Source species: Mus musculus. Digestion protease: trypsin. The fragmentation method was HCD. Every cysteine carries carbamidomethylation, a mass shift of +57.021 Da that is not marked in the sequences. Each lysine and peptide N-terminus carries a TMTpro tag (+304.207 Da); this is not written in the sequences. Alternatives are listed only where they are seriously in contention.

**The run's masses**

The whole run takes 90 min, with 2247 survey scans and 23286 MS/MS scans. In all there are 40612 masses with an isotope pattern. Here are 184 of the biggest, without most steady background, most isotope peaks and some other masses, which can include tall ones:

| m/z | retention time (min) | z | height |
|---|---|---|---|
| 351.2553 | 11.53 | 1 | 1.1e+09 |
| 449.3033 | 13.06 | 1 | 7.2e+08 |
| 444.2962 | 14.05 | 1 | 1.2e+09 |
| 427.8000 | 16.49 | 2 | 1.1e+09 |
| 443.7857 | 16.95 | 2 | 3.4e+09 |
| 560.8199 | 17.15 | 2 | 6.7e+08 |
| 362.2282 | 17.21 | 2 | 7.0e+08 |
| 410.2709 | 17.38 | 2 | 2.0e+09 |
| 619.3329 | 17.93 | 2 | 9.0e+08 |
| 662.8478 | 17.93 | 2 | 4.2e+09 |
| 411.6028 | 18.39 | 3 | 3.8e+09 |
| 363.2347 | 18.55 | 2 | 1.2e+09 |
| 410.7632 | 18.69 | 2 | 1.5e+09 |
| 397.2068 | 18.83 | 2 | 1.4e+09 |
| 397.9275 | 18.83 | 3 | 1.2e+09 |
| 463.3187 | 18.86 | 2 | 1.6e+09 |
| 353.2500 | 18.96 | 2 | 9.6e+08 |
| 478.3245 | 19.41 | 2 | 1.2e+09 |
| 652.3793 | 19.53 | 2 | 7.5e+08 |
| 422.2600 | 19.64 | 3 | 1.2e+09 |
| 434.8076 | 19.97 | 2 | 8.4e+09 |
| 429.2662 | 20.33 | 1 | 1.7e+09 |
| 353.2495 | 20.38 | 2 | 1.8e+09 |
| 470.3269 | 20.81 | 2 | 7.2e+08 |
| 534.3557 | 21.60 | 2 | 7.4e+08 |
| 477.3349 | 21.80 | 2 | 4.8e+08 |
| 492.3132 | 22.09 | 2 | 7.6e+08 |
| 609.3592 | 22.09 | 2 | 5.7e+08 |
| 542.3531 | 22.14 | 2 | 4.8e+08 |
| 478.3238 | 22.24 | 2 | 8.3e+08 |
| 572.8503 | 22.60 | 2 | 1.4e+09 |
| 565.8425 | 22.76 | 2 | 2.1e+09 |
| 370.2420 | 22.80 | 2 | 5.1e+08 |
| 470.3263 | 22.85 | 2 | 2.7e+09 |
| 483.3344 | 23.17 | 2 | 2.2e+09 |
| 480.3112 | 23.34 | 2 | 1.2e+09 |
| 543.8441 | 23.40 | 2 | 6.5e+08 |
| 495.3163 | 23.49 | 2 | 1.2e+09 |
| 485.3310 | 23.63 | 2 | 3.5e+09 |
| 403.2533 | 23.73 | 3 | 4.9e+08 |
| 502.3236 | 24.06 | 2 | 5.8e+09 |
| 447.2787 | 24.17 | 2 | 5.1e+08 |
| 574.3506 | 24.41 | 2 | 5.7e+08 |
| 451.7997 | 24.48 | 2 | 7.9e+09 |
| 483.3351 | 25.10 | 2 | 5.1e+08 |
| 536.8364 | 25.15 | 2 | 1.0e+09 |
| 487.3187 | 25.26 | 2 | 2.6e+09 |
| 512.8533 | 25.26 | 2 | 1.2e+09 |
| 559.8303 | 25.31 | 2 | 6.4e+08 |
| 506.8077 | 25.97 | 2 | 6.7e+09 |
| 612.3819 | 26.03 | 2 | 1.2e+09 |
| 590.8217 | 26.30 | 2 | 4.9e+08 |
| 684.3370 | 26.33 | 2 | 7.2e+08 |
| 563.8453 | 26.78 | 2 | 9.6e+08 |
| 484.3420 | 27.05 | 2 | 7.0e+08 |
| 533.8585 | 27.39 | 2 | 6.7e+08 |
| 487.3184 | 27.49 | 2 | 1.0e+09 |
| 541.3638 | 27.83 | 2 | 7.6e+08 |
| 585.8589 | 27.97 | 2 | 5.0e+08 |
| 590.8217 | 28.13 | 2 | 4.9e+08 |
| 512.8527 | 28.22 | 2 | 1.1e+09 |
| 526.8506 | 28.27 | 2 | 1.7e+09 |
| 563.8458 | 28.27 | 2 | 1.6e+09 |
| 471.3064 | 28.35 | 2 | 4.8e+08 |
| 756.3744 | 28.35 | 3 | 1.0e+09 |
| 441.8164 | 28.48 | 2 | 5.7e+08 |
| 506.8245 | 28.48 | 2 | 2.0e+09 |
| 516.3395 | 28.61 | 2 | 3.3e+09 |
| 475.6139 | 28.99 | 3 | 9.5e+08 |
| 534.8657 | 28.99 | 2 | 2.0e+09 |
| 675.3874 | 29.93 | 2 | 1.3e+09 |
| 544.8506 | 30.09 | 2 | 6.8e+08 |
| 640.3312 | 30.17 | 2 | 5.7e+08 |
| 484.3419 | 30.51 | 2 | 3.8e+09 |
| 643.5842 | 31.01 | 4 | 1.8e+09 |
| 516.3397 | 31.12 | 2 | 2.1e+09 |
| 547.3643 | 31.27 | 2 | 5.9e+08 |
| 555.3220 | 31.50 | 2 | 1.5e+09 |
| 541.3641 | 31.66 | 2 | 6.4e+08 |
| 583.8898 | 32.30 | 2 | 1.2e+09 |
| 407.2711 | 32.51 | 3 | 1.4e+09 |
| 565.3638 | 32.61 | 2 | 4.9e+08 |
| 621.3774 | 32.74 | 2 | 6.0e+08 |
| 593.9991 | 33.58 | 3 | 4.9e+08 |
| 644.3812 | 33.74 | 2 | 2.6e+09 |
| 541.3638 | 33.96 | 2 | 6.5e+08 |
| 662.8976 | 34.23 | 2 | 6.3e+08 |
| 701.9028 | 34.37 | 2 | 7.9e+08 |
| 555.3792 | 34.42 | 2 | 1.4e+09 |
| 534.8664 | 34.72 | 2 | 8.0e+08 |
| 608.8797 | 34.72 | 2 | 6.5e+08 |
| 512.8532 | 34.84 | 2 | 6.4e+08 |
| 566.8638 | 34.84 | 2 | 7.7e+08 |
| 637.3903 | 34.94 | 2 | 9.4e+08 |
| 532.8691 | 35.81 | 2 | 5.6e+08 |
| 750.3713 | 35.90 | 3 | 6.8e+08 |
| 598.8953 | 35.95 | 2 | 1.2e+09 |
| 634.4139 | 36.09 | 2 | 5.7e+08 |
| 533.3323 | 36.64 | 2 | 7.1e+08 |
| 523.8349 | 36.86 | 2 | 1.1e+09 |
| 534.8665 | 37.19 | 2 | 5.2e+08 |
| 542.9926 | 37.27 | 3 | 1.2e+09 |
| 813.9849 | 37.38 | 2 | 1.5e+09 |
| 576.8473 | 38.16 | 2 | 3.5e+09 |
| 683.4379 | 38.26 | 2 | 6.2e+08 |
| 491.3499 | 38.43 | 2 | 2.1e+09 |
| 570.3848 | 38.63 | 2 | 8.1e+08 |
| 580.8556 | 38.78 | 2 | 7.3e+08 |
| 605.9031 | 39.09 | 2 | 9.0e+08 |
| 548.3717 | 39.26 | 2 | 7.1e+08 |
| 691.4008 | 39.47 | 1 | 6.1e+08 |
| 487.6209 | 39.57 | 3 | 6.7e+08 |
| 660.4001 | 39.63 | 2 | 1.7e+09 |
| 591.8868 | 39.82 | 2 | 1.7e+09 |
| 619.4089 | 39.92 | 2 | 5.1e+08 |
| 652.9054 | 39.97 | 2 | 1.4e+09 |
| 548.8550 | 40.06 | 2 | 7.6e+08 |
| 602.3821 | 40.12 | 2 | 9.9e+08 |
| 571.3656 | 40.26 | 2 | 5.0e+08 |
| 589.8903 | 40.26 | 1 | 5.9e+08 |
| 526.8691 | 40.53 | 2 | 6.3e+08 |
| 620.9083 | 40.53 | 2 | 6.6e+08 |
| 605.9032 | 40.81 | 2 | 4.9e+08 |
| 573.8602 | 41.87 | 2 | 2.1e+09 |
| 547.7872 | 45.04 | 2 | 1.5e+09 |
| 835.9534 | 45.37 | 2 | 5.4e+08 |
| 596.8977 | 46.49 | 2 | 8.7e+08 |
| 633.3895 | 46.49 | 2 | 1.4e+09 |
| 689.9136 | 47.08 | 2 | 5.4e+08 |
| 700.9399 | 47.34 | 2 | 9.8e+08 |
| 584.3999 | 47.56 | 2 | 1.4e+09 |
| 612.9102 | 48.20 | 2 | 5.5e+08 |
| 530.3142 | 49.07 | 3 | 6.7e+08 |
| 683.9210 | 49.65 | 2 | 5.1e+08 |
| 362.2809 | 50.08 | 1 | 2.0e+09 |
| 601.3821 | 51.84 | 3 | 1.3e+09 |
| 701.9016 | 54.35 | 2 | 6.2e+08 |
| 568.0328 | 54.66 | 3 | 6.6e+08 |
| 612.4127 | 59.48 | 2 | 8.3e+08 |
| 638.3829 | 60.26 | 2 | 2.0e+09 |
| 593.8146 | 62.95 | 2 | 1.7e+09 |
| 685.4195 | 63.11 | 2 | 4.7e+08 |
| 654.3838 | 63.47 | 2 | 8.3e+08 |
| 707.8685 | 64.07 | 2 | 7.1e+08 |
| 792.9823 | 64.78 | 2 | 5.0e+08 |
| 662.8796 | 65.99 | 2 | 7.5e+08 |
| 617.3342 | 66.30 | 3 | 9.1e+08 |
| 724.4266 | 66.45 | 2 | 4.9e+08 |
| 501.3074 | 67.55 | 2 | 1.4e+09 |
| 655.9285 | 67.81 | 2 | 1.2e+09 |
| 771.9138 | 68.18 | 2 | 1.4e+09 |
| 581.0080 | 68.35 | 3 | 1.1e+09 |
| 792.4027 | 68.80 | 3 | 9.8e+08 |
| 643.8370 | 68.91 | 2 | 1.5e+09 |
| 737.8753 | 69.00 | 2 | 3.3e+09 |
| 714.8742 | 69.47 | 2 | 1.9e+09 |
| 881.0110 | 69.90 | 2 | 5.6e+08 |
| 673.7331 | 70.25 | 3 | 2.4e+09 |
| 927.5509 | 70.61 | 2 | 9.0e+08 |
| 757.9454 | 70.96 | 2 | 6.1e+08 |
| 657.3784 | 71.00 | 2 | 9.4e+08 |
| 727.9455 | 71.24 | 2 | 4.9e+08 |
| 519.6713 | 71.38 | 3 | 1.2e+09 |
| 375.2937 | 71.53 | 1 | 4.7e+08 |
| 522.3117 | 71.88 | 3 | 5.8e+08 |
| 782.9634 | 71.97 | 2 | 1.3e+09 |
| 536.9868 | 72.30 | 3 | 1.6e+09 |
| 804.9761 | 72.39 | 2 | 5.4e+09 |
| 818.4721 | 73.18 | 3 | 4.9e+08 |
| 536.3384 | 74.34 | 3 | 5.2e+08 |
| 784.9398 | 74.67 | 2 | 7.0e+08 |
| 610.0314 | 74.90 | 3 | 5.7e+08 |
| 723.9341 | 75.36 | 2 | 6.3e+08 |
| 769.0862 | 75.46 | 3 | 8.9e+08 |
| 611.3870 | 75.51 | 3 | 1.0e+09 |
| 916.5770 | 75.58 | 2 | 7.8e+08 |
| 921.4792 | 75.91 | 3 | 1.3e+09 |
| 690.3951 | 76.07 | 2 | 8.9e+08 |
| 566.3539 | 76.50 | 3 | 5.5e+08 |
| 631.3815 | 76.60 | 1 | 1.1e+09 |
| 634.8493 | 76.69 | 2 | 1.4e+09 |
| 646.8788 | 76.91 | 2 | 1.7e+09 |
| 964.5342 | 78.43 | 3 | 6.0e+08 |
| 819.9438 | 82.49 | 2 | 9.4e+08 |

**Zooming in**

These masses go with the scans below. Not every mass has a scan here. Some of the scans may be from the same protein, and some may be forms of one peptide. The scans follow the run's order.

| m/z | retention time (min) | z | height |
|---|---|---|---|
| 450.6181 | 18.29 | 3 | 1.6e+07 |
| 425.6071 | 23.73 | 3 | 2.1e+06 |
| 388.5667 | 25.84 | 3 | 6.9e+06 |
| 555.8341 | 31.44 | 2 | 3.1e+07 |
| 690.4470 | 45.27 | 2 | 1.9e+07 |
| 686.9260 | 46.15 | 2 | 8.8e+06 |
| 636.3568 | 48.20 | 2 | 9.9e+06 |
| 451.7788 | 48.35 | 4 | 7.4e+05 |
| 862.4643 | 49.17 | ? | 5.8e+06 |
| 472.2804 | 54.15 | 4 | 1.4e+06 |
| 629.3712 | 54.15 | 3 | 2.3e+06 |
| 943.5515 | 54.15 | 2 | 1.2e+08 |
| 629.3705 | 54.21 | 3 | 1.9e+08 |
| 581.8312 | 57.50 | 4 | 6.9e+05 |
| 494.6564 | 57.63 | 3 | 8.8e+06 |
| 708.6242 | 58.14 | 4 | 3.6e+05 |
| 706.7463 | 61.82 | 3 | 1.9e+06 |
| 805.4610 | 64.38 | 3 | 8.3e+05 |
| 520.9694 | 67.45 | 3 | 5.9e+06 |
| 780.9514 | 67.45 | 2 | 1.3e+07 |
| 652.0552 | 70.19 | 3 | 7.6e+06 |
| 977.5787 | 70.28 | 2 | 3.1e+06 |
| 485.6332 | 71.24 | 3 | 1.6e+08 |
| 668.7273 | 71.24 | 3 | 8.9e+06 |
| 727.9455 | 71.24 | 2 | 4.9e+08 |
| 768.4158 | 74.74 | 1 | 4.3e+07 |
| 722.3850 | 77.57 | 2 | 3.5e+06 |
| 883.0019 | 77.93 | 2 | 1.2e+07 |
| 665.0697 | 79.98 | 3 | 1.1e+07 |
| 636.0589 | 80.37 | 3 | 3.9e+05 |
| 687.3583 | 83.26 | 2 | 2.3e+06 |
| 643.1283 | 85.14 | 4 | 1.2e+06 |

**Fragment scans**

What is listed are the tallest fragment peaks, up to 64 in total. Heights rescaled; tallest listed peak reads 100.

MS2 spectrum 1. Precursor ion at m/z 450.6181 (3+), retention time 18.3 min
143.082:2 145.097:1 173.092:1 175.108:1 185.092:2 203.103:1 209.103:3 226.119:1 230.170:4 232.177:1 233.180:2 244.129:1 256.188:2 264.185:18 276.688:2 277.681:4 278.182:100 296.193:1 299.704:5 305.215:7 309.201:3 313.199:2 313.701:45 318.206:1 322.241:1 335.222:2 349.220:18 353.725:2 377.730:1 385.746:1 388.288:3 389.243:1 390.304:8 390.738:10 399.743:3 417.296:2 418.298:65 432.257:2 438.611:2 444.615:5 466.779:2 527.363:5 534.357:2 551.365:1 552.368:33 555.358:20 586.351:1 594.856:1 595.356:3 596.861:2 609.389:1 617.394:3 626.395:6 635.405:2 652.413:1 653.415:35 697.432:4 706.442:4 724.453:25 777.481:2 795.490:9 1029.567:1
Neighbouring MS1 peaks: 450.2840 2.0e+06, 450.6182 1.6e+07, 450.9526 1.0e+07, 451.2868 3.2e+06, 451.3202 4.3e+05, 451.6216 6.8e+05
Annotation: 552.37 = y2 | 276.69 = y2²⁺ | 653.42 = y3 | 724.45 = y4 | 795.49 = y5 | 466.78 = y6²⁺ | 418.30 = b1 | 555.36 = b2 | 278.18 = b2²⁺ | 626.40 = b3 | 313.70 = b3²⁺ | 697.43 = b4 | 349.22 = b4²⁺ | 399.74 = b5²⁺ | 534.36 = y2-H2O | 635.41 = y3-H2O | 318.21 = y3-H2O²⁺ | 706.44 = y4-H2O | 353.73 = y4-H2O²⁺ | 777.48 = y5-H2O | 389.24 = y5-H2O²⁺ | 390.74 = b5-H2O²⁺ | 390.30 = a1 | 527.36 = a2 | 444.62 = precursor-H2O³⁺ | 143.08 = internal-AA | 145.10 = internal-AT-CO | 173.09 = internal-AT | 175.11 = internal-TT-CO | 185.09 = internal-TT-H2O | 203.10 = internal-TT | 209.10 = internal-HA | 226.12 = internal-AAT-H2O | 244.13 = internal-AAT | 305.22 = cleaved tag
Peptide candidates:
1) LHAATTK - 0.95
From: V-type proton ATPase subunit C 1 (Atp6v1c1, Q9Z1G3)

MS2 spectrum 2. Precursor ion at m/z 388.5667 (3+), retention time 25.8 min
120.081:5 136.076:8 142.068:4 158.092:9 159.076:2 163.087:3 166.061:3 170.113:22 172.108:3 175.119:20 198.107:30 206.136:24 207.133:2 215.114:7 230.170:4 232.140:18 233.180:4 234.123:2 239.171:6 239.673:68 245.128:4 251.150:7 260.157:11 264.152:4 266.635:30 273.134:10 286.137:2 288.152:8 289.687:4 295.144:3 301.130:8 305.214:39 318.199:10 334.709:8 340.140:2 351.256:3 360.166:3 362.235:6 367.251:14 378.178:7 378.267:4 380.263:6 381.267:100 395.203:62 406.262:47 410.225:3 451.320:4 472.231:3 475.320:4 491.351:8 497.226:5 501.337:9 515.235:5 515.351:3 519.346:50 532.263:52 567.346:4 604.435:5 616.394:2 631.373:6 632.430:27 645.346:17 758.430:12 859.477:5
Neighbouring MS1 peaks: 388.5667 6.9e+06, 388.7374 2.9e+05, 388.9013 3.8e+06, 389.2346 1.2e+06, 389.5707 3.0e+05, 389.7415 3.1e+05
Annotation: 175.12 = y1 | 232.14 = y2 | 395.20 = y3 | 198.11 = y3²⁺ | 532.26 = y4 | 266.64 = y4²⁺ | 645.35 = y5 | 758.43 = y6 | 406.26 = b1 | 519.35 = b2 | 632.43 = b3 | 158.09 = y1-NH3 | 215.11 = y2-NH3 | 378.18 = y3-NH3 | 515.24 = y4-NH3 | 501.34 = b2-H2O | 378.27 = a1 | 491.35 = a2 | 604.44 = a3 | 251.15 = internal-LH | 273.13 = internal-HY-CO | 301.13 = internal-HY | 136.08 = immonium Y | 305.21 = cleaved tag
Peptide candidates:
1) TLLHYGR - 0.99
From: Synaptojanin-1 (Synj1, Q8CHC4)

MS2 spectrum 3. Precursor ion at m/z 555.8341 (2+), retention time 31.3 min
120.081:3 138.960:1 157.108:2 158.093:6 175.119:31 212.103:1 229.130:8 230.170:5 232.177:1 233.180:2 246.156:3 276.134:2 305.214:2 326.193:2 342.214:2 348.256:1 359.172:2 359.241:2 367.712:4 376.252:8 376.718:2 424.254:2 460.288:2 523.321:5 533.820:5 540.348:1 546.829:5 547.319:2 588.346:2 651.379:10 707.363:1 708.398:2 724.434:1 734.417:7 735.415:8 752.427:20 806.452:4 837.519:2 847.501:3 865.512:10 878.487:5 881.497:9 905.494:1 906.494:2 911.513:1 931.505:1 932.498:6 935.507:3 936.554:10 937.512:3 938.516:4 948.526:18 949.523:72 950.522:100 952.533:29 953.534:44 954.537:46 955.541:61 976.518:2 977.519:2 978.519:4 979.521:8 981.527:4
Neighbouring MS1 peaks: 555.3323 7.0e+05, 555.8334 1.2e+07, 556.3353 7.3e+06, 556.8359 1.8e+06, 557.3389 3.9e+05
Annotation: 175.12 = y1 | 246.16 = y2 | 359.24 = y3 | 460.29 = y4 | 588.35 = y5 | 735.42 = y6 | 376.25 = b1 | 523.32 = b2 | 651.38 = b3 | 752.43 = b4 | 865.51 = b5 | 936.55 = b6 | 157.11 = y1-H2O | 158.09 = y1-NH3 | 229.13 = y2-NH3 | 342.21 = y3-NH3 | 734.42 = b4-H2O | 847.50 = b5-H2O | 348.26 = a1 | 724.43 = a4 | 837.52 = a5 | 546.83 = precursor-H2O²⁺ | 547.32 = precursor-NH3²⁺ | 120.08 = immonium F | 305.21 = cleaved tag
Peptide candidates:
1) AFQTIAR - 0.85
2) AFQTLAR - 0.10
From: Ras-related protein Rab-7a (Rab7a, P51150) (or a close relative)

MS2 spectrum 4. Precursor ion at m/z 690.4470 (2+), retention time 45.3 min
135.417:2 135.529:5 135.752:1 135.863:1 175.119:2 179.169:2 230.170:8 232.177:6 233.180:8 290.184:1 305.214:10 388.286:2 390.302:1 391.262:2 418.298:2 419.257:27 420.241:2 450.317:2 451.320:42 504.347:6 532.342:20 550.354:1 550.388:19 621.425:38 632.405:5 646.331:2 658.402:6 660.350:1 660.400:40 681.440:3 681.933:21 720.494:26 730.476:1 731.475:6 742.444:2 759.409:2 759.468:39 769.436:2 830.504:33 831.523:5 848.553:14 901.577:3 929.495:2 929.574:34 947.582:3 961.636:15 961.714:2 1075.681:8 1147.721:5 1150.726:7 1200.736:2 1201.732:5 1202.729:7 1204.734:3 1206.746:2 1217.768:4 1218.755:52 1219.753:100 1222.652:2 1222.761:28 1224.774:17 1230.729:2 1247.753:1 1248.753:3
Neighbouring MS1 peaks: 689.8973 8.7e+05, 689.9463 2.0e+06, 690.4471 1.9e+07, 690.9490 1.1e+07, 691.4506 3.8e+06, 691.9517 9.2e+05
Annotation: 451.32 = y1 | 550.39 = y2 | 621.43 = y3 | 720.49 = y4 | 848.55 = y5 | 961.64 = y6 | 419.26 = b1 | 532.34 = b2 | 660.40 = b3 | 759.47 = b4 | 830.50 = b5 | 929.57 = b6 | 831.52 = y5-NH3 | 742.44 = b4-NH3 | 391.26 = a1 | 504.35 = a2 | 632.41 = a3 | 731.48 = a4 | 901.58 = a6 | 681.44 = precursor-H2O²⁺ | 681.93 = precursor-NH3²⁺ | 305.21 = cleaved tag
Peptide candidates:
1) NLQVAVK - 0.99
From: AP-2 complex subunit beta (Ap2b1, Q9DBG3) (or a close relative)

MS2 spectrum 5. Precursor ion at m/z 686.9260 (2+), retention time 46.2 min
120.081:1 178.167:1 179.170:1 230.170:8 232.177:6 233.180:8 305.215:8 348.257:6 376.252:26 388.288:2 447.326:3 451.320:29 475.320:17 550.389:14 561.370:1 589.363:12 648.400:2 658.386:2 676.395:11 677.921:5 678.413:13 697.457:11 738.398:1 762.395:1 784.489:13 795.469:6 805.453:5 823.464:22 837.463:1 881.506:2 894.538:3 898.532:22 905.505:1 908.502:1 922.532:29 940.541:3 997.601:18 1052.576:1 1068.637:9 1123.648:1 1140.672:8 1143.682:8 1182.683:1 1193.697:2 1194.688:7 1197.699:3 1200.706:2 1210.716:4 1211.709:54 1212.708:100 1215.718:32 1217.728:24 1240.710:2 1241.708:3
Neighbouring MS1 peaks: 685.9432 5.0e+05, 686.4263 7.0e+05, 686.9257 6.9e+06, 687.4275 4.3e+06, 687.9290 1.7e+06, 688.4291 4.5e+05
Annotation: 451.32 = y1 | 550.39 = y2 | 697.46 = y3 | 784.49 = y4 | 898.53 = y5 | 997.60 = y6 | 376.25 = b1 | 475.32 = b2 | 589.36 = b3 | 676.40 = b4 | 823.46 = b5 | 922.53 = b6 | 881.51 = y5-NH3 | 658.39 = b4-H2O | 805.45 = b5-H2O | 905.51 = b6-NH3 | 348.26 = a1 | 447.33 = a2 | 561.37 = a3 | 648.40 = a4 | 795.47 = a5 | 894.54 = a6 | 677.92 = precursor-H2O²⁺ | 678.41 = precursor-NH3²⁺ | 120.08 = immonium F | 305.22 = cleaved tag
Peptide candidates:
1) AVNSFVK - 0.99
From: AP-2 complex subunit beta (Ap2b1, Q9DBG3)

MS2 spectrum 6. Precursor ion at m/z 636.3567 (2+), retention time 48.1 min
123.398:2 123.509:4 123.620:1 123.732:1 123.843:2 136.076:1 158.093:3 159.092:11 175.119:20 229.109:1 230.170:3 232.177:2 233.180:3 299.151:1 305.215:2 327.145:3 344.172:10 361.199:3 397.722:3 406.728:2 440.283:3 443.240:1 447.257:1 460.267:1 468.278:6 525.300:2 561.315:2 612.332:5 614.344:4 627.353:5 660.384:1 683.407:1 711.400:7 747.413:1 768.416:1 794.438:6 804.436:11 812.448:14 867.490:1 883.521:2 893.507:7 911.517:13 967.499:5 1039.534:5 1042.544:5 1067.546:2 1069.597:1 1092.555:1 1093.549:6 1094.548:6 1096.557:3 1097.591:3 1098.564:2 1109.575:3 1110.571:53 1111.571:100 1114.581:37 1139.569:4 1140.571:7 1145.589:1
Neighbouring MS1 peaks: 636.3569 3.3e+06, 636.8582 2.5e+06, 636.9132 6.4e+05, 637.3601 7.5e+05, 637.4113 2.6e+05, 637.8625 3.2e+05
Annotation: 175.12 = y1 | 361.20 = y2 | 460.27 = y3 | 561.32 = y4 | 660.38 = y5 | 747.41 = y6 | 804.44 = y7 | 468.28 = b1 | 525.30 = b2 | 612.33 = b3 | 711.40 = b4 | 812.45 = b5 | 911.52 = b6 | 1097.59 = b7 | 158.09 = y1-NH3 | 344.17 = y2-NH3 | 443.24 = y3-NH3 | 794.44 = b5-H2O | 893.51 = b6-H2O | 440.28 = a1 | 683.41 = a4 | 883.52 = a6 | 1069.60 = a7 | 627.35 = precursor-H2O²⁺ | 136.08 = immonium Y | 159.09 = immonium W | 305.22 = cleaved tag
Peptide candidates:
1) YGSVTVWR - 0.99
From: Serine/threonine-protein phosphatase 4 catalytic subunit (Ppp4c, P97470)

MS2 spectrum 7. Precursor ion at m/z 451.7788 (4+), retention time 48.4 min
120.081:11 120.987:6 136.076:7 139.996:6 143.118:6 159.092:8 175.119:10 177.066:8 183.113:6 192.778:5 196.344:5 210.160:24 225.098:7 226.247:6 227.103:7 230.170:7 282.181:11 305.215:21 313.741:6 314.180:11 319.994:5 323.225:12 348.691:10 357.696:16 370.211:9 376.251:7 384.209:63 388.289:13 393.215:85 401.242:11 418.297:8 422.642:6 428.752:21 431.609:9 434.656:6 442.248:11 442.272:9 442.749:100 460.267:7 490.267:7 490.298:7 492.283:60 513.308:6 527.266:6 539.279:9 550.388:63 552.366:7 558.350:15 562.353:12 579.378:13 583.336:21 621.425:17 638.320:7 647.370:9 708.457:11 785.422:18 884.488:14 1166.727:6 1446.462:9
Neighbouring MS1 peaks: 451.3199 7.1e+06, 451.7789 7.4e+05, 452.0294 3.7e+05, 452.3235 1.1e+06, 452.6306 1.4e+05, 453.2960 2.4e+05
Annotation: 550.39 = y2 | 621.43 = y3 | 708.46 = y4 | 442.27 = b1 | 513.31 = b2 | 314.18 = b3²⁺ | 357.70 = b4²⁺ | 785.42 = b5 | 393.22 = b5²⁺ | 884.49 = b6 | 442.75 = b6²⁺ | 492.28 = b7²⁺ | 348.69 = b4-H2O²⁺ | 384.21 = b5-H2O²⁺ | 583.34 = b9-H2O²⁺ | 305.22 = cleaved tag
Peptide candidates:
1) HANSAVVLSAVK - 0.99
From: AP-2 complex subunit beta (Ap2b1, Q9DBG3) (or a close relative)

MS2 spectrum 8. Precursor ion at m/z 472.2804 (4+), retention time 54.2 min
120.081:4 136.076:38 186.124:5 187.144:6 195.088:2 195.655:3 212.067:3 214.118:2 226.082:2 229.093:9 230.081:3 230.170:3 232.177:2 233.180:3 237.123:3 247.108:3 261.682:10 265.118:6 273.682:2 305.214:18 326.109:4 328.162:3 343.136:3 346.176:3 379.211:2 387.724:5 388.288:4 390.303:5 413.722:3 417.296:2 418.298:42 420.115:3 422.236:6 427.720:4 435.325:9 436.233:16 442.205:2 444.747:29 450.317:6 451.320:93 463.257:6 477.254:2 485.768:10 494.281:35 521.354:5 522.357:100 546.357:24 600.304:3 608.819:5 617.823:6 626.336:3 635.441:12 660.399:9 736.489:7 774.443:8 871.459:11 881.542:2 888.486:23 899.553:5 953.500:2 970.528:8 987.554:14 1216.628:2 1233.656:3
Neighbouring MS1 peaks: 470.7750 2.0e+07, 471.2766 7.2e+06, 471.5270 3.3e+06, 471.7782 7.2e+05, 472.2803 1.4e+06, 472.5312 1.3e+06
Annotation: 451.32 = y1 | 522.36 = y2 | 261.68 = y2²⁺ | 635.44 = y3 | 736.49 = y4 | 899.55 = y5 | 418.30 = b1 | 546.36 = b2 | 660.40 = b3 | 774.44 = b4 | 888.49 = b5 | 987.55 = b6 | 881.54 = y5-H2O | 871.46 = b5-NH3 | 970.53 = b6-NH3 | 1233.66 = b8-H2O | 390.30 = a1 | 186.12 = internal-NV-CO | 214.12 = internal-NV | 229.09 = internal-NN | 237.12 = internal-YT-CO | 247.11 = internal-YT-H2O | 265.12 = internal-YT | 328.16 = internal-NNV | 343.14 = internal-NNN | 442.21 = internal-NNNV | 136.08 = immonium Y | 305.21 = cleaved tag
Peptide candidates:
1) LQNNNVYTIAK - 0.99
From: AP-2 complex subunit beta (Ap2b1, Q9DBG3)

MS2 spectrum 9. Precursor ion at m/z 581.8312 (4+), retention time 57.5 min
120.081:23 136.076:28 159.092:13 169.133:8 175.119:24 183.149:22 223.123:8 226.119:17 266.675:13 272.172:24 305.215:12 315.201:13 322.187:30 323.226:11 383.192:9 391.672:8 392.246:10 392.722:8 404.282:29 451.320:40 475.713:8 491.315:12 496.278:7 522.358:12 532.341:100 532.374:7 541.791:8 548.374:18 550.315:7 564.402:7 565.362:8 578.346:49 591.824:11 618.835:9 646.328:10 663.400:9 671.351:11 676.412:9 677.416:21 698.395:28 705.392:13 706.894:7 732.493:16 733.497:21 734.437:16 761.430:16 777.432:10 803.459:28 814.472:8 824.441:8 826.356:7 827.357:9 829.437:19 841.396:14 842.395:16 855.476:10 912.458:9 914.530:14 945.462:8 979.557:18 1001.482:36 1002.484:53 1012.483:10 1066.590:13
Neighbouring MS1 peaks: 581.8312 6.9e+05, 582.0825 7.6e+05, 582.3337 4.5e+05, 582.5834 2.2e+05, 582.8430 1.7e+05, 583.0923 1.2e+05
Annotation: 451.32 = y1 | 677.42 = y3 | 814.47 = y4 | 541.79 = y6²⁺ | 761.43 = y10²⁺ | 392.25 = b1 | 491.32 = b2 | 578.35 = b3 | 803.46 = b5 | 305.22 = cleaved tag
Peptide candidates:
1) SVSPQLNLVHMHPEK - 0.99
From: Protein unc-80 homolog (Unc80, Q8BLN6)

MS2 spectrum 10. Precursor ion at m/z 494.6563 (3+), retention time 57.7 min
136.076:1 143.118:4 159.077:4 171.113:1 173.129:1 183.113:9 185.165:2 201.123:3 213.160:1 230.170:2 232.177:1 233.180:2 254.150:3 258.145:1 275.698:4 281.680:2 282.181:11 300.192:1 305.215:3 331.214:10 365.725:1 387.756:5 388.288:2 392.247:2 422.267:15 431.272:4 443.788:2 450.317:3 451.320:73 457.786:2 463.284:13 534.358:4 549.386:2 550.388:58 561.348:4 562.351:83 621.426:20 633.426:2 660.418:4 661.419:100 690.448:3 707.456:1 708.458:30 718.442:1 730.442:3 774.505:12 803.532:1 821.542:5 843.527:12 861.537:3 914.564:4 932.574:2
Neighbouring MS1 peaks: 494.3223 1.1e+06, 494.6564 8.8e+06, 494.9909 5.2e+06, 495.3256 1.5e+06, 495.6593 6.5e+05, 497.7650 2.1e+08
Relative to scan 7, this peptide measures about 322.14 Da lighter. Shared peaks include scan 7's y2, y3 and y4. Moved by the same mass: that scan's b5 to 463.28 (b2 here), b6 to 562.35 (b3 here).
Annotation: 451.32 = y1 | 550.39 = y2 | 275.70 = y2²⁺ | 621.43 = y3 | 708.46 = y4 | 821.54 = y5 | 392.25 = b1 | 463.28 = b2 | 562.35 = b3 | 661.42 = b4 | 774.51 = b5 | 861.54 = b6 | 932.57 = b7 | 690.45 = y4-H2O | 803.53 = y5-H2O | 843.53 = b6-H2O | 914.56 = b7-H2O | 534.36 = a3 | 633.43 = a4 | 143.12 = internal-AV-CO | 159.08 = internal-SA | 171.11 = internal-AV | 173.13 = internal-LS-CO | 183.11 = internal-LS-H2O | 185.17 = internal-VL-CO | 201.12 = internal-LS | 213.16 = internal-VL | 258.15 = internal-SAV | 282.18 = internal-VLS-H2O | 300.19 = internal-VLS | 305.22 = cleaved tag
Peptide candidates:
1) SAVVLSAVK - 0.99
From: AP-2 complex subunit beta (Ap2b1, Q9DBG3) (or a close relative)

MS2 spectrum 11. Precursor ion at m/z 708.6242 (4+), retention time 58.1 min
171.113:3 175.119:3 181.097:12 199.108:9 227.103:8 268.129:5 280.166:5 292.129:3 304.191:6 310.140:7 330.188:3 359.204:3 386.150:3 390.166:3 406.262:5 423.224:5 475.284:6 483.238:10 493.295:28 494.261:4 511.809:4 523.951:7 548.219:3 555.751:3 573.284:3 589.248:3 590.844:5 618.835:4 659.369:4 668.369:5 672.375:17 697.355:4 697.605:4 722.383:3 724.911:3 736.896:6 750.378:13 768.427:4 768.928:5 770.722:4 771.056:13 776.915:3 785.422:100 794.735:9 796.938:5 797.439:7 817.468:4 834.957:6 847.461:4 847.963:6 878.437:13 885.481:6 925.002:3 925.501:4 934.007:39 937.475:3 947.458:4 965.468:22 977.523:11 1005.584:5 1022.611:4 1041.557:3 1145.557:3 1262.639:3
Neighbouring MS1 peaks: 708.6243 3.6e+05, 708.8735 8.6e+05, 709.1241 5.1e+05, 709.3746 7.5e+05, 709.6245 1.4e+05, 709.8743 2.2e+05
Annotation: 175.12 = y1 | 359.20 = y3 | 1022.61 = y9 | 511.81 = y9²⁺ | 590.84 = y11²⁺ | 672.38 = y12²⁺ | 736.90 = y13²⁺ | 785.42 = y14²⁺ | 523.95 = y14³⁺ | 834.96 = y15²⁺ | 885.48 = y16²⁺ | 934.01 = y17²⁺ | 977.52 = y18²⁺ | 1041.56 = y19²⁺ | 406.26 = b1 | 493.30 = b2 | 750.38 = b4 | 878.44 = b5 | 965.47 = b6 | 1262.64 = b9 | 1005.58 = y9-NH3 | 776.92 = y14-NH3²⁺ | 925.00 = y17-H2O²⁺ | 925.50 = y17-NH3²⁺ | 475.28 = b2-H2O | 947.46 = b6-H2O | 1145.56 = b8-H2O | 722.38 = a4 | 937.48 = a6 | 171.11 = internal-PT-CO | 181.10 = internal-PT-H2O | 199.11 = internal-PT | 227.10 = internal-PE | 386.15 = internal-PCQ | 390.17 = internal-PEY
Peptide candidates:
1) TSPCQSPTVPEYSAPSLPIRPSR - 0.99
From: Synaptojanin-1 (Synj1, Q8CHC4)

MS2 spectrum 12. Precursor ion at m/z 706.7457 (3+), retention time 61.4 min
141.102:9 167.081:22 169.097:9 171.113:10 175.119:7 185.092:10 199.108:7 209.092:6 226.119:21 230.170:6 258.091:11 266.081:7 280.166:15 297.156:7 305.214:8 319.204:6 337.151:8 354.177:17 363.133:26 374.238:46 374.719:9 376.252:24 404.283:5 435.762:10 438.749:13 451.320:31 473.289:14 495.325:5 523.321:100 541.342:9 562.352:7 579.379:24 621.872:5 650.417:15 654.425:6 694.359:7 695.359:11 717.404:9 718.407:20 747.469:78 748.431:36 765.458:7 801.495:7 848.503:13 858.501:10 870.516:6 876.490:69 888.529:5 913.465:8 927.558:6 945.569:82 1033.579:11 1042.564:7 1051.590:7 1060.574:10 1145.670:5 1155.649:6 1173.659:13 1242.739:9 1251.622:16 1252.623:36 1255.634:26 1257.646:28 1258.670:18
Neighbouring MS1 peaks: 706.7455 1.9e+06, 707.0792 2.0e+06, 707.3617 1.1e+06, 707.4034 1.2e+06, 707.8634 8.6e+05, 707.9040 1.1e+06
Annotation: 451.32 = y1 | 579.38 = y2 | 650.42 = y3 | 747.47 = y4 | 374.24 = y4²⁺ | 945.57 = y6 | 473.29 = y6²⁺ | 1242.74 = y9 | 621.87 = y9²⁺ | 376.25 = b1 | 523.32 = b2 | 748.43 = b4 | 876.49 = b5 | 1060.57 = b7 | 1173.66 = b8 | 562.35 = y2-NH3 | 927.56 = y6-H2O | 1042.56 = b7-H2O | 1155.65 = b8-H2O | 495.33 = a2 | 1145.67 = a8 | 141.10 = internal-PA-CO | 167.08 = internal-PS-H2O | 169.10 = internal-PA | 171.11 = internal-PT-CO | 185.09 = internal-PS | 199.11 = internal-PT | 226.12 = internal-PQ | 297.16 = internal-PAQ | 354.18 = internal-PQQ | 305.21 = cleaved tag
Peptide candidates:
1) AFPQQPSLPTPAQK - 0.99
From: Synaptojanin-1 (Synj1, Q8CHC4)

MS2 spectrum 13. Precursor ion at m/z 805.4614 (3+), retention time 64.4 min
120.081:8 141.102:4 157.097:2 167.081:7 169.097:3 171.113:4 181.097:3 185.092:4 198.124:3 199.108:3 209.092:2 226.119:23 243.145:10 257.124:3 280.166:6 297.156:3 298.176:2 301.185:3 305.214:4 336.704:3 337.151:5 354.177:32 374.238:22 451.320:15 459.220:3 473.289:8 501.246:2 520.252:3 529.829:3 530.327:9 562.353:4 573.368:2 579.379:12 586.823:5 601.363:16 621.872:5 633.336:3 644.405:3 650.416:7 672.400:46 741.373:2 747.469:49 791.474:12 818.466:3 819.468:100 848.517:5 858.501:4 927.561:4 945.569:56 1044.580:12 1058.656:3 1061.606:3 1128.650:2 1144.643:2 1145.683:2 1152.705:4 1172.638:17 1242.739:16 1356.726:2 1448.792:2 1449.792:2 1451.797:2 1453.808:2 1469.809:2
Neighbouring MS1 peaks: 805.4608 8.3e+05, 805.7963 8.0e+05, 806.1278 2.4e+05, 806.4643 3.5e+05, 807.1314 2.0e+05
Compared with scan 12, this peptide measures about 296.15 Da heavier. The peaks in common include scan 12's y2, y3, y4, y4²⁺, y6, y6²⁺, y9 and y9²⁺. Shifted by that mass: that scan's b1 to 672.40 (b4 here), b2 to 819.47 (b5 here), b4 to 1044.58 (b7 here), b5 to 1172.64 (b8 here), b7 to 1356.73 (b10 here).
Annotation: 451.32 = y1 | 579.38 = y2 | 650.42 = y3 | 747.47 = y4 | 374.24 = y4²⁺ | 848.52 = y5 | 945.57 = y6 | 473.29 = y6²⁺ | 1058.66 = y7 | 529.83 = y7²⁺ | 1145.68 = y8 | 1242.74 = y9 | 621.87 = y9²⁺ | 530.33 = b2 | 601.36 = b3 | 672.40 = b4 | 819.47 = b5 | 1044.58 = b7 | 1172.64 = b8 | 1356.73 = b10 | 1469.81 = b11 | 562.35 = y2-NH3 | 927.56 = y6-H2O | 1128.65 = y8-NH3 | 1451.80 = b11-H2O | 573.37 = a3 | 644.41 = a4 | 791.47 = a5 | 1144.64 = a8 | 141.10 = internal-PA-CO | 157.10 = internal-PS-CO | 167.08 = internal-PS-H2O | 169.10 = internal-PA | 171.11 = internal-PT-CO | 181.10 = internal-PT-H2O | 185.09 = internal-PS | 198.12 = internal-PQ-CO | 199.11 = internal-PT | 226.12 = internal-PQ | 257.12 = internal-QQ | 280.17 = internal-PSL-H2O | 297.16 = internal-PAQ | 298.18 = internal-PSL | 354.18 = internal-PQQ | 501.25 = internal-FPQQ | 120.08 = immonium F | 305.21 = cleaved tag
Peptide candidates:
1) PQAAFPQQPSLPTPAQK - 0.99
From: Synaptojanin-1 (Synj1, Q8CHC4)

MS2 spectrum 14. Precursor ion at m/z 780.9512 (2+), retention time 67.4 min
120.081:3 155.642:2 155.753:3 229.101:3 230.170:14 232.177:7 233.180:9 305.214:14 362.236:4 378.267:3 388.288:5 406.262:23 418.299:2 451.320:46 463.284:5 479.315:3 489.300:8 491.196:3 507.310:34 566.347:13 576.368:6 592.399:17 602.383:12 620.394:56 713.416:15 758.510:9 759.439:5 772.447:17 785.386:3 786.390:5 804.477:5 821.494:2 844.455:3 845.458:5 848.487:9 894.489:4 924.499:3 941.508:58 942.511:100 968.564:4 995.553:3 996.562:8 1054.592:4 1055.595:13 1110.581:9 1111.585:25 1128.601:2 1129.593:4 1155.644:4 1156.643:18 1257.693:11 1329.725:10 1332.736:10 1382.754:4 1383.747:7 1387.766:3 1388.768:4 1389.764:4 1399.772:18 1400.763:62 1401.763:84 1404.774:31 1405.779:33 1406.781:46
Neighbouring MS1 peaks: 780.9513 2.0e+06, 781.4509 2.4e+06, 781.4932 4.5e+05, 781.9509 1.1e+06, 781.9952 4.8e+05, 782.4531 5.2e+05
Annotation: 451.32 = y1 | 566.35 = y2 | 713.42 = y3 | 844.46 = y4 | 941.51 = y5 | 1054.59 = y6 | 1155.64 = y7 | 406.26 = b1 | 507.31 = b2 | 620.39 = b3 | 848.49 = b5 | 995.55 = b6 | 1110.58 = b7 | 489.30 = b2-H2O | 602.38 = b3-H2O | 378.27 = a1 | 479.32 = a2 | 592.40 = a3 | 491.20 = internal-PMFD | 120.08 = immonium F | 305.21 = cleaved tag
Peptide candidates:
1) TTLPMFDK - 0.99
From: Branched-chain-amino-acid aminotransferase, cytosolic (Bcat1, P24288)

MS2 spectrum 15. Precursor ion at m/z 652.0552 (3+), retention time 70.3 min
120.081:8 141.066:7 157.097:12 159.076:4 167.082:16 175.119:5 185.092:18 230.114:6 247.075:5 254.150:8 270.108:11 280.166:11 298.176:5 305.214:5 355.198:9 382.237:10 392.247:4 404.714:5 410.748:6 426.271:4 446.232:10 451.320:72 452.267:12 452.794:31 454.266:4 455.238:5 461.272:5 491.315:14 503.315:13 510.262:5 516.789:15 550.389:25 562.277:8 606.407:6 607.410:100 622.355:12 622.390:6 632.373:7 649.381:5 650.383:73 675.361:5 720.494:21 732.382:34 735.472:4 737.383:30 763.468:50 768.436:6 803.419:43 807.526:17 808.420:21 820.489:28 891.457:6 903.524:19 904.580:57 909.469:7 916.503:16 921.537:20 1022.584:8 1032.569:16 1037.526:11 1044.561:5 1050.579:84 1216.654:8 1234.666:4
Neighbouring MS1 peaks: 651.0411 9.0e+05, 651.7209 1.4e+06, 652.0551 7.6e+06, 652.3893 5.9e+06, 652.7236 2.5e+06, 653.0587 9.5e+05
Annotation: 451.32 = y1 | 550.39 = y2 | 607.41 = y3 | 720.49 = y4 | 807.53 = y5 | 904.58 = y6 | 452.79 = y6²⁺ | 503.32 = b2 | 650.38 = b3 | 763.47 = b4 | 820.49 = b5 | 921.54 = b6 | 1050.58 = b7 | 1234.67 = b9 | 768.44 = y12-NH3²⁺ | 632.37 = b3-H2O | 903.52 = b6-H2O | 1032.57 = b7-H2O | 1216.65 = b9-H2O | 622.39 = a3 | 735.47 = a4 | 1022.58 = a7 | 141.07 = internal-GT-H2O | 157.10 = internal-GV | 159.08 = internal-GT | 167.08 = internal-PS-H2O | 185.09 = internal-PS | 280.17 = internal-PSL-H2O | 298.18 = internal-PSL | 355.20 = internal-PSLG | 454.27 = internal-PSLGV | 120.08 = immonium F | 305.21 = cleaved tag
Peptide candidates:
1) PTFIGTEPSLGVK - 0.99
From: Branched-chain-amino-acid aminotransferase, cytosolic (Bcat1, P24288)

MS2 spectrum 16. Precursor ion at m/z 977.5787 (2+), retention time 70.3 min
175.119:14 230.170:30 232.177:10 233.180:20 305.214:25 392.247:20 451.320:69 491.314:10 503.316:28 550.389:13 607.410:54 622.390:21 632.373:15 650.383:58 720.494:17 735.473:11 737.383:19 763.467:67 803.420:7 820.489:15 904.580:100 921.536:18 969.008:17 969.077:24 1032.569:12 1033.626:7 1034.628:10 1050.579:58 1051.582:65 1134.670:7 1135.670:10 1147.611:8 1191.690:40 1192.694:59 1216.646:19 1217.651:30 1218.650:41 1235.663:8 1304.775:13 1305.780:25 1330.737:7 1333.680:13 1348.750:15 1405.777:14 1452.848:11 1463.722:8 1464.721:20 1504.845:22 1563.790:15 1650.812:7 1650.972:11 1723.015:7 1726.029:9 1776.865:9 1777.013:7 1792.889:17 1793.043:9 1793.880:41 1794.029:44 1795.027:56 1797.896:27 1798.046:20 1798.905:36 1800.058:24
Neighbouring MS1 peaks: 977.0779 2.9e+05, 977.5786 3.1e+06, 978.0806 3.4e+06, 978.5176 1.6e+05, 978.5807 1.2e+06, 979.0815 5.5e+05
Same neutral mass as scan 15, at another charge and at about the same time. Recurring here: scan 15's b5, b6, b7, y1, y2, y3, y4 and y6.
Annotation: 451.32 = y1 | 550.39 = y2 | 607.41 = y3 | 720.49 = y4 | 904.58 = y6 | 1033.63 = y7 | 1134.67 = y8 | 1191.69 = y9 | 1304.78 = y10 | 503.32 = b2 | 650.38 = b3 | 763.47 = b4 | 820.49 = b5 | 921.54 = b6 | 1050.58 = b7 | 632.37 = b3-H2O | 1032.57 = b7-H2O | 1216.65 = b9-H2O | 622.39 = a3 | 735.47 = a4 | 305.21 = cleaved tag | 1051.58 = b7+i | 1135.67 = y8+i | 1192.69 = y9+i
Peptide candidates:
1) PTFIGTEPSLGVK - 0.99
From: Branched-chain-amino-acid aminotransferase, cytosolic (Bcat1, P24288)

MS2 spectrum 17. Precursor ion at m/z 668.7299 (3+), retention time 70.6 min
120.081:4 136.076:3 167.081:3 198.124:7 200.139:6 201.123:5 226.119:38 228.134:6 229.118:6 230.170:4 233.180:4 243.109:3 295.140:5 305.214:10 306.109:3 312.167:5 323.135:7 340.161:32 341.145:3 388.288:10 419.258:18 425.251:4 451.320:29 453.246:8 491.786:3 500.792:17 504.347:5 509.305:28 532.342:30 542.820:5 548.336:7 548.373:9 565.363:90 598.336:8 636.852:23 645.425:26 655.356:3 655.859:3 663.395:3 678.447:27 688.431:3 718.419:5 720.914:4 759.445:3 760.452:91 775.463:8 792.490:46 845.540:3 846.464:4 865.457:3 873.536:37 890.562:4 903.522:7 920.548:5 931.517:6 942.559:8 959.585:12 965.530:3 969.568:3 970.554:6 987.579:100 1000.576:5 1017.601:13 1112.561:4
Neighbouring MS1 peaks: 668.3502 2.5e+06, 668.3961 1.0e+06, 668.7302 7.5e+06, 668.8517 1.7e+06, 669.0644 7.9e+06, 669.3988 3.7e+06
Annotation: 451.32 = y1 | 565.36 = y2 | 678.45 = y3 | 792.49 = y4 | 920.55 = y5 | 1017.60 = y6 | 509.31 = y6²⁺ | 419.26 = b1 | 532.34 = b2 | 645.43 = b3 | 760.45 = b4 | 873.54 = b5 | 987.58 = b6 | 548.34 = y2-NH3 | 775.46 = y4-NH3 | 903.52 = y5-NH3 | 1000.58 = y6-NH3 | 500.79 = y6-NH3²⁺ | 969.57 = b6-H2O | 970.55 = b6-NH3 | 504.35 = a2 | 845.54 = a5 | 959.59 = a6 | 198.12 = internal-PQ-CO | 200.14 = internal-LN-CO | 201.12 = internal-LD-CO | 226.12 = internal-PQ | 228.13 = internal-LN | 229.12 = internal-LD | 243.11 = internal-QN | 340.16 = internal-NPQ | 453.25 = internal-LNPQ | 305.21 = cleaved tag
Peptide candidates:
1) NLLDLNPQNINK - 0.99
From: AP-2 complex subunit beta (Ap2b1, Q9DBG3)

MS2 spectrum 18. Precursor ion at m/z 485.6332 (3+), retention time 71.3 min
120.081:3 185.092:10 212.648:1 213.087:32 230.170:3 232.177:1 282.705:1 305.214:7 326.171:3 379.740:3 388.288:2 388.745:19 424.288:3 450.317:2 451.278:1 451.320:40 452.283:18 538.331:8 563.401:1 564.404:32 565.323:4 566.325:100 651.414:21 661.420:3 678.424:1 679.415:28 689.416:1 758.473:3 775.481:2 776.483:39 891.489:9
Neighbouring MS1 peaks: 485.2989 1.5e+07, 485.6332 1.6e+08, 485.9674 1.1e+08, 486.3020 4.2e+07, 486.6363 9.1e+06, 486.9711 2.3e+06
Annotation: 451.32 = y1 | 564.40 = y2 | 282.71 = y2²⁺ | 776.48 = y4 | 388.75 = y4²⁺ | 452.28 = b1 | 566.33 = b2 | 679.42 = b3 | 891.49 = b5 | 661.42 = y3-H2O | 758.47 = y4-H2O | 379.74 = y4-H2O²⁺ | 424.29 = a1 | 538.33 = a2 | 651.41 = a3 | 185.09 = internal-PD-CO | 213.09 = internal-PD | 326.17 = internal-IPD | 120.08 = immonium F | 305.21 = cleaved tag
Peptide candidates:
1) FNIPDLK - 0.95
From: V-type proton ATPase subunit C 1 (Atp6v1c1, Q9Z1G3)

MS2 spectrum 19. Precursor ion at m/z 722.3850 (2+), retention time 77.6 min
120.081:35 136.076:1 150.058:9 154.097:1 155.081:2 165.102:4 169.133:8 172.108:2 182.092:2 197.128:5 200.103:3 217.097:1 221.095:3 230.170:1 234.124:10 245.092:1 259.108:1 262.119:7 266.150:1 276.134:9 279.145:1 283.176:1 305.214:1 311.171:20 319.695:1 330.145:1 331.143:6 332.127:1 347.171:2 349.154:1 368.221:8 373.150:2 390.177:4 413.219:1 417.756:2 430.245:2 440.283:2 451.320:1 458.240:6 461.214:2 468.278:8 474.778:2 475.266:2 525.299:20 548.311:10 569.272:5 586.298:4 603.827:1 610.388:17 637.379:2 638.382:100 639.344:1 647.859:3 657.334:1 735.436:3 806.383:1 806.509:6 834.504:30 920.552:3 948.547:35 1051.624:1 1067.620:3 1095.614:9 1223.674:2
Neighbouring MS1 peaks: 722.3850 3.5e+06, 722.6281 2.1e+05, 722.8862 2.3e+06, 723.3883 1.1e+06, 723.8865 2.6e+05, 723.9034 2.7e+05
Annotation: 150.06 = y1 | 221.10 = y2 | 349.15 = y3 | 806.38 = y7 | 468.28 = b1 | 525.30 = b2 | 638.38 = b3 | 735.44 = b4 | 834.50 = b5 | 948.55 = b6 | 1095.61 = b7 | 1223.67 = b8 | 331.14 = y3-H2O | 332.13 = y3-NH3 | 440.28 = a1 | 610.39 = a3 | 806.51 = a5 | 920.55 = a6 | 1067.62 = a7 | 169.13 = internal-PV-CO | 172.11 = internal-QA-CO | 197.13 = internal-PV | 200.10 = internal-QA | 234.12 = internal-NF-CO | 262.12 = internal-NF | 276.13 = internal-FQ | 311.17 = internal-PVN | 347.17 = internal-FQA | 390.18 = internal-NFQ | 458.24 = internal-PVNF | 461.21 = internal-NFQA | 586.30 = internal-PVNFQ | 657.33 = internal-PVNFQA | 120.08 = immonium F | 136.08 = immonium Y | 305.21 = cleaved tag
Peptide candidates:
1) YGLPVNFQAM - 0.99
From: V-type proton ATPase subunit C 1 (Atp6v1c1, Q9Z1G3)

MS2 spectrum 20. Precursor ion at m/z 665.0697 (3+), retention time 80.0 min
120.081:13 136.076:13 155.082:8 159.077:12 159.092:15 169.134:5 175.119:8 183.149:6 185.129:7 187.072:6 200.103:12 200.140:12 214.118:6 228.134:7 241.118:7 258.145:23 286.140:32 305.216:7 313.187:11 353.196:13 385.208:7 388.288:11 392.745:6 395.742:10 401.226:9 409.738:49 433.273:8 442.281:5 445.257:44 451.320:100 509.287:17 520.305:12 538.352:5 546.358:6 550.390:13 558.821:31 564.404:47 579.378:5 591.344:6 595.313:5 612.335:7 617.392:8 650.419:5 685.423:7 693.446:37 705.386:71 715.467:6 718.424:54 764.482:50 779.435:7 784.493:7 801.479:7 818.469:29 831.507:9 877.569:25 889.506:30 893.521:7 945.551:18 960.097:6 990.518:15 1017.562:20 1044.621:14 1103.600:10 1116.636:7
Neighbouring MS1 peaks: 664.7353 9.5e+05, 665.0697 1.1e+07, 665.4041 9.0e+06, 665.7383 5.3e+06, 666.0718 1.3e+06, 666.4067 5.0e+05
Annotation: 451.32 = y1 | 564.40 = y2 | 693.45 = y3 | 764.48 = y4 | 877.57 = y5 | 801.48 = y12²⁺ | 520.31 = b2 | 591.34 = b3 | 705.39 = b4 | 818.47 = b5 | 889.51 = b6 | 1017.56 = b7 | 1116.64 = b8 | 185.13 = internal-IA | 200.10 = internal-QA | 200.14 = internal-NI-CO | 228.13 = internal-NI | 313.19 = internal-IAQ | 305.22 = cleaved tag
Peptide candidates:
1) SQANIAQVLAELK - 0.99
From: AP-2 complex subunit beta (Ap2b1, Q9DBG3) (or a close relative)

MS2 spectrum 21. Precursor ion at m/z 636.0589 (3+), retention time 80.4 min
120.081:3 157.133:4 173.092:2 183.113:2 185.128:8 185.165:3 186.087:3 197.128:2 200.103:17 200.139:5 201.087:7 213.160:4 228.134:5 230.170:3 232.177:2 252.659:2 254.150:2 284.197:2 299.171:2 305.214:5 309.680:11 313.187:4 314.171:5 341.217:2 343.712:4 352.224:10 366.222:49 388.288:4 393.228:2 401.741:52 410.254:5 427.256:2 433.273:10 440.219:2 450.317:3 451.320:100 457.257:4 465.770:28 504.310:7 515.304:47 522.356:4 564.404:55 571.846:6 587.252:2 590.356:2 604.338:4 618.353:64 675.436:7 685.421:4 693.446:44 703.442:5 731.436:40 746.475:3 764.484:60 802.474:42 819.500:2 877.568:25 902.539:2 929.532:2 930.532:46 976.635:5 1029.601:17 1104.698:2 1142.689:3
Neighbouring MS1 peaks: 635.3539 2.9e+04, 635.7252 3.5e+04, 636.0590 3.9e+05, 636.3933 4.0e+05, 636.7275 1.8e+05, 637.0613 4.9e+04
Compared with scan 20, this peptide measures about 87.03 Da lighter. Shared peaks include scan 20's y1, y2, y3, y4 and y5. Moved by the same mass: scan 20's b2 to 433.27 (b1 here), b3 to 504.31 (b2 here), b4 to 618.35 (b3 here), b5 to 731.44 (b4 here), b6 to 802.47 (b5 here).
Annotation: 451.32 = y1 | 564.40 = y2 | 693.45 = y3 | 764.48 = y4 | 877.57 = y5 | 976.64 = y6 | 1104.70 = y7 | 433.27 = b1 | 504.31 = b2 | 618.35 = b3 | 731.44 = b4 | 802.47 = b5 | 930.53 = b6 | 1029.60 = b7 | 1142.69 = b8 | 675.44 = y3-H2O | 746.48 = y4-H2O | 590.36 = a3 | 703.44 = a4 | 902.54 = a6 | 157.13 = internal-IA-CO | 173.09 = internal-AE-CO | 185.13 = internal-IA | 185.17 = internal-VL-CO | 186.09 = internal-AN | 200.10 = internal-AQ | 200.14 = internal-NI-CO | 201.09 = internal-AE | 213.16 = internal-VL | 228.13 = internal-NI | 284.20 = internal-VLA | 299.17 = internal-ANI | 313.19 = internal-IAQ | 314.17 = internal-LAE | 341.22 = internal-QVL | 427.26 = internal-LAEL | 305.21 = cleaved tag
Peptide candidates:
1) QANIAQVLAELK - 0.99
From: AP-2 complex subunit beta (Ap2b1, Q9DBG3) (or a close relative)

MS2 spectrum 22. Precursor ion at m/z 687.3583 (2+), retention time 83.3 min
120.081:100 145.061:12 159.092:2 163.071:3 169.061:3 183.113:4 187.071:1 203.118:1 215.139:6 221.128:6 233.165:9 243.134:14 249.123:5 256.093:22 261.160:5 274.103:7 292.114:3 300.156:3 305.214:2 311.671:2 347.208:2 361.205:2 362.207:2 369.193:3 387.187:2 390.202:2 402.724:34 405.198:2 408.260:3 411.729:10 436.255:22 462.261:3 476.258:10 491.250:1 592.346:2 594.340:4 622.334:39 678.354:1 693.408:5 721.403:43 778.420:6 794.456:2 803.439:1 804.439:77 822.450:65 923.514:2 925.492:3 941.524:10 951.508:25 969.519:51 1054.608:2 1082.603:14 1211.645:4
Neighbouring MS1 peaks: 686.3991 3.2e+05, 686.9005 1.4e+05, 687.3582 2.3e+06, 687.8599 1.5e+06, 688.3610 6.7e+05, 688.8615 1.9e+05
Annotation: 163.07 = y2 | 292.11 = y3 | 405.20 = y4 | 436.26 = b1 | 622.33 = b2 | 721.40 = b3 | 822.45 = b4 | 969.52 = b5 | 1082.60 = b6 | 1211.65 = b7 | 145.06 = y2-H2O | 274.10 = y3-H2O | 387.19 = y4-H2O | 804.44 = b4-H2O | 951.51 = b5-H2O | 408.26 = a1 | 594.34 = a2 | 693.41 = a3 | 794.46 = a4 | 941.52 = a5 | 1054.61 = a6 | 678.35 = precursor-H2O²⁺ | 169.06 = internal-EG-H2O | 187.07 = internal-EG | 215.14 = internal-LE-CO | 221.13 = internal-TF-CO | 233.17 = internal-FL-CO | 243.13 = internal-LE | 249.12 = internal-TF | 261.16 = internal-FL | 300.16 = internal-LEG | 362.21 = internal-TFL | 390.20 = internal-FLE | 491.25 = internal-TFLE | 120.08 = immonium F | 159.09 = immonium W | 305.21 = cleaved tag
Peptide candidates:
1) MWVTFLEGS - 0.99
From: Synaptojanin-1 (Synj1, Q8CHC4)

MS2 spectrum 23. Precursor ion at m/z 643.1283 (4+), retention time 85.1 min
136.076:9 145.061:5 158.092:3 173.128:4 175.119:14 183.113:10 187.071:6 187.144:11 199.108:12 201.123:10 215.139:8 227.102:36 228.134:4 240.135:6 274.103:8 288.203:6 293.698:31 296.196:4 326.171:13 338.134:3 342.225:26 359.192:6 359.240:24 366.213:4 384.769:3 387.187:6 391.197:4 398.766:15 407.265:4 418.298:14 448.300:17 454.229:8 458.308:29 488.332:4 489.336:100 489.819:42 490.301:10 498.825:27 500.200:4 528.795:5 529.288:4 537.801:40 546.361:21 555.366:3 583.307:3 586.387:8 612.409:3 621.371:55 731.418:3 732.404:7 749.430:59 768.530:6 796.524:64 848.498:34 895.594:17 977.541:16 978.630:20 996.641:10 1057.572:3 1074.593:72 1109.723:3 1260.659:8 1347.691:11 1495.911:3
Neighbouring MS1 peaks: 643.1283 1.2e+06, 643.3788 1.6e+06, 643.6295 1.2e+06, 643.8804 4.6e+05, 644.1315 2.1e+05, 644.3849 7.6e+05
Annotation: 175.12 = y1 | 288.20 = y2 | 359.24 = y3 | 458.31 = y4 | 621.37 = y5 | 749.43 = y6 | 848.50 = y7 | 977.54 = y8 | 1074.59 = y9 | 537.80 = y9²⁺ | 1260.66 = y11 | 1347.69 = y12 | 418.30 = b1 | 489.34 = b2 | 586.39 = b3 | 796.52 = b5 | 895.59 = b6 | 996.64 = b7 | 1109.72 = b8 | 1495.91 = b12 | 158.09 = y1-NH3 | 732.40 = y6-NH3 | 1057.57 = y9-NH3 | 528.80 = y9-H2O²⁺ | 529.29 = y9-NH3²⁺ | 978.63 = b7-H2O | 768.53 = a5 | 145.06 = internal-SG | 173.13 = internal-VT-CO | 183.11 = internal-VT-H2O | 187.07 = internal-GE | 187.14 = internal-TL-CO | 199.11 = internal-EP-CO | 201.12 = internal-VT | 215.14 = internal-TL | 227.10 = internal-EP | 228.13 = internal-VQ | 274.10 = internal-SGE | 326.17 = internal-PEV | 387.19 = internal-LSGE | 391.20 = internal-VQY | 407.27 = internal-PPLV | 454.23 = internal-PEVQ | 136.08 = immonium Y
Peptide candidates:
1) LAPPLVTLLSGEPEVQYVALR - 0.99
From: AP-2 complex subunit beta (Ap2b1, Q9DBG3)

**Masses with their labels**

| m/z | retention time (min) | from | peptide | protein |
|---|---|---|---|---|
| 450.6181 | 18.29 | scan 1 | LHAATTK | Atp6v1c1 |
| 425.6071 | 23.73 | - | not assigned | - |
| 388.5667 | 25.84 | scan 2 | TLLHYGR | Synj1 |
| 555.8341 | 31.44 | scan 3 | AFQTIAR | Rab7a (or a close relative) |
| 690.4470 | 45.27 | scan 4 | NLQVAVK | Ap2b1 (or a close relative) |
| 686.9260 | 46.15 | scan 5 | AVNSFVK | Ap2b1 |
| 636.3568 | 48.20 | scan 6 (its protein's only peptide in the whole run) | YGSVTVWR | Ppp4c (rests on one peptide) |
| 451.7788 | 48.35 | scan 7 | HANSAVVLSAVK | Ap2b1 (or a close relative) |
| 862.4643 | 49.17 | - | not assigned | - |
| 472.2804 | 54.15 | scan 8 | LQNNNVYTIAK | Ap2b1 |
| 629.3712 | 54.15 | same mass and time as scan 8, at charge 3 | LQNNNVYTIAK | Ap2b1 |
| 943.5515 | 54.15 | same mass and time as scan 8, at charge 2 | LQNNNVYTIAK | Ap2b1 |
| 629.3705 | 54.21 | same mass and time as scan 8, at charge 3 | LQNNNVYTIAK | Ap2b1 |
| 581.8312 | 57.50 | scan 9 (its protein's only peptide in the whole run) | SVSPQLNLVHMHPEK | Unc80 (rests on one peptide) |
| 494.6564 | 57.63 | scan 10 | SAVVLSAVK | Ap2b1 (or a close relative) |
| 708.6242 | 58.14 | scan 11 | TSPCQSPTVPEYSAPSLPIRPSR | Synj1 |
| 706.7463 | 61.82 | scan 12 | AFPQQPSLPTPAQK | Synj1 |
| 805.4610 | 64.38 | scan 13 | PQAAFPQQPSLPTPAQK | Synj1 |
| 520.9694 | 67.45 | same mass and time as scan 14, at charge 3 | TTLPMFDK | Bcat1 |
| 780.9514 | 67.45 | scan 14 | TTLPMFDK | Bcat1 |
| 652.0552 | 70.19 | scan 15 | PTFIGTEPSLGVK | Bcat1 |
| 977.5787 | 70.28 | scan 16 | PTFIGTEPSLGVK | Bcat1 |
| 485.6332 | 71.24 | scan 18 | FNIPDLK | Atp6v1c1 |
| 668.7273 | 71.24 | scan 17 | NLLDLNPQNINK | Ap2b1 |
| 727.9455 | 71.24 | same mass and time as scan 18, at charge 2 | FNIPDLK | Atp6v1c1 |
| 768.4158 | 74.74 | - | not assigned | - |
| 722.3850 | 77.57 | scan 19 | YGLPVNFQAM | Atp6v1c1 |
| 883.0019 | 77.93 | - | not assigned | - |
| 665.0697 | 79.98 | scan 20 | SQANIAQVLAELK | Ap2b1 (or a close relative) |
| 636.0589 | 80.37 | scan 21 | QANIAQVLAELK | Ap2b1 (or a close relative) |
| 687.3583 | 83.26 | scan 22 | MWVTFLEGS | Synj1 |
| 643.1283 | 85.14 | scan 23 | LAPPLVTLLSGEPEVQYVALR | Ap2b1 |

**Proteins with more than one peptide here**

- Scans 1, 18 and 19: 3 peptides of V-type proton ATPase subunit C 1 (Atp6v1c1, Q9Z1G3). These scans cover residues 22-28, 38-44 and 310-319 of its 382 residues.
- Scans 2, 11, 12, 13 and 22: 5 peptides of Synaptojanin-1 (Synj1, Q8CHC4). These scans cover residues 845-851, 938-946, 1048-1070 and 1240-1256 of its 1574 residues.
- Scans 4, 5, 7, 8, 10, 17, 20, 21 and 23: 9 peptides of AP-2 complex subunit beta (Ap2b1, Q9DBG3). These scans cover residues 87-93, 195-206, 250-261, 284-304, 347-359, 802-808 and 868-878 of its 937 residues. 5 of the peptides could also come from a close relative.
- Scans 14, 15 and 16: 2 peptides of Branched-chain-amino-acid aminotransferase, cytosolic (Bcat1, P24288). These scans cover residues 127-134 and 164-176 of its 386 residues.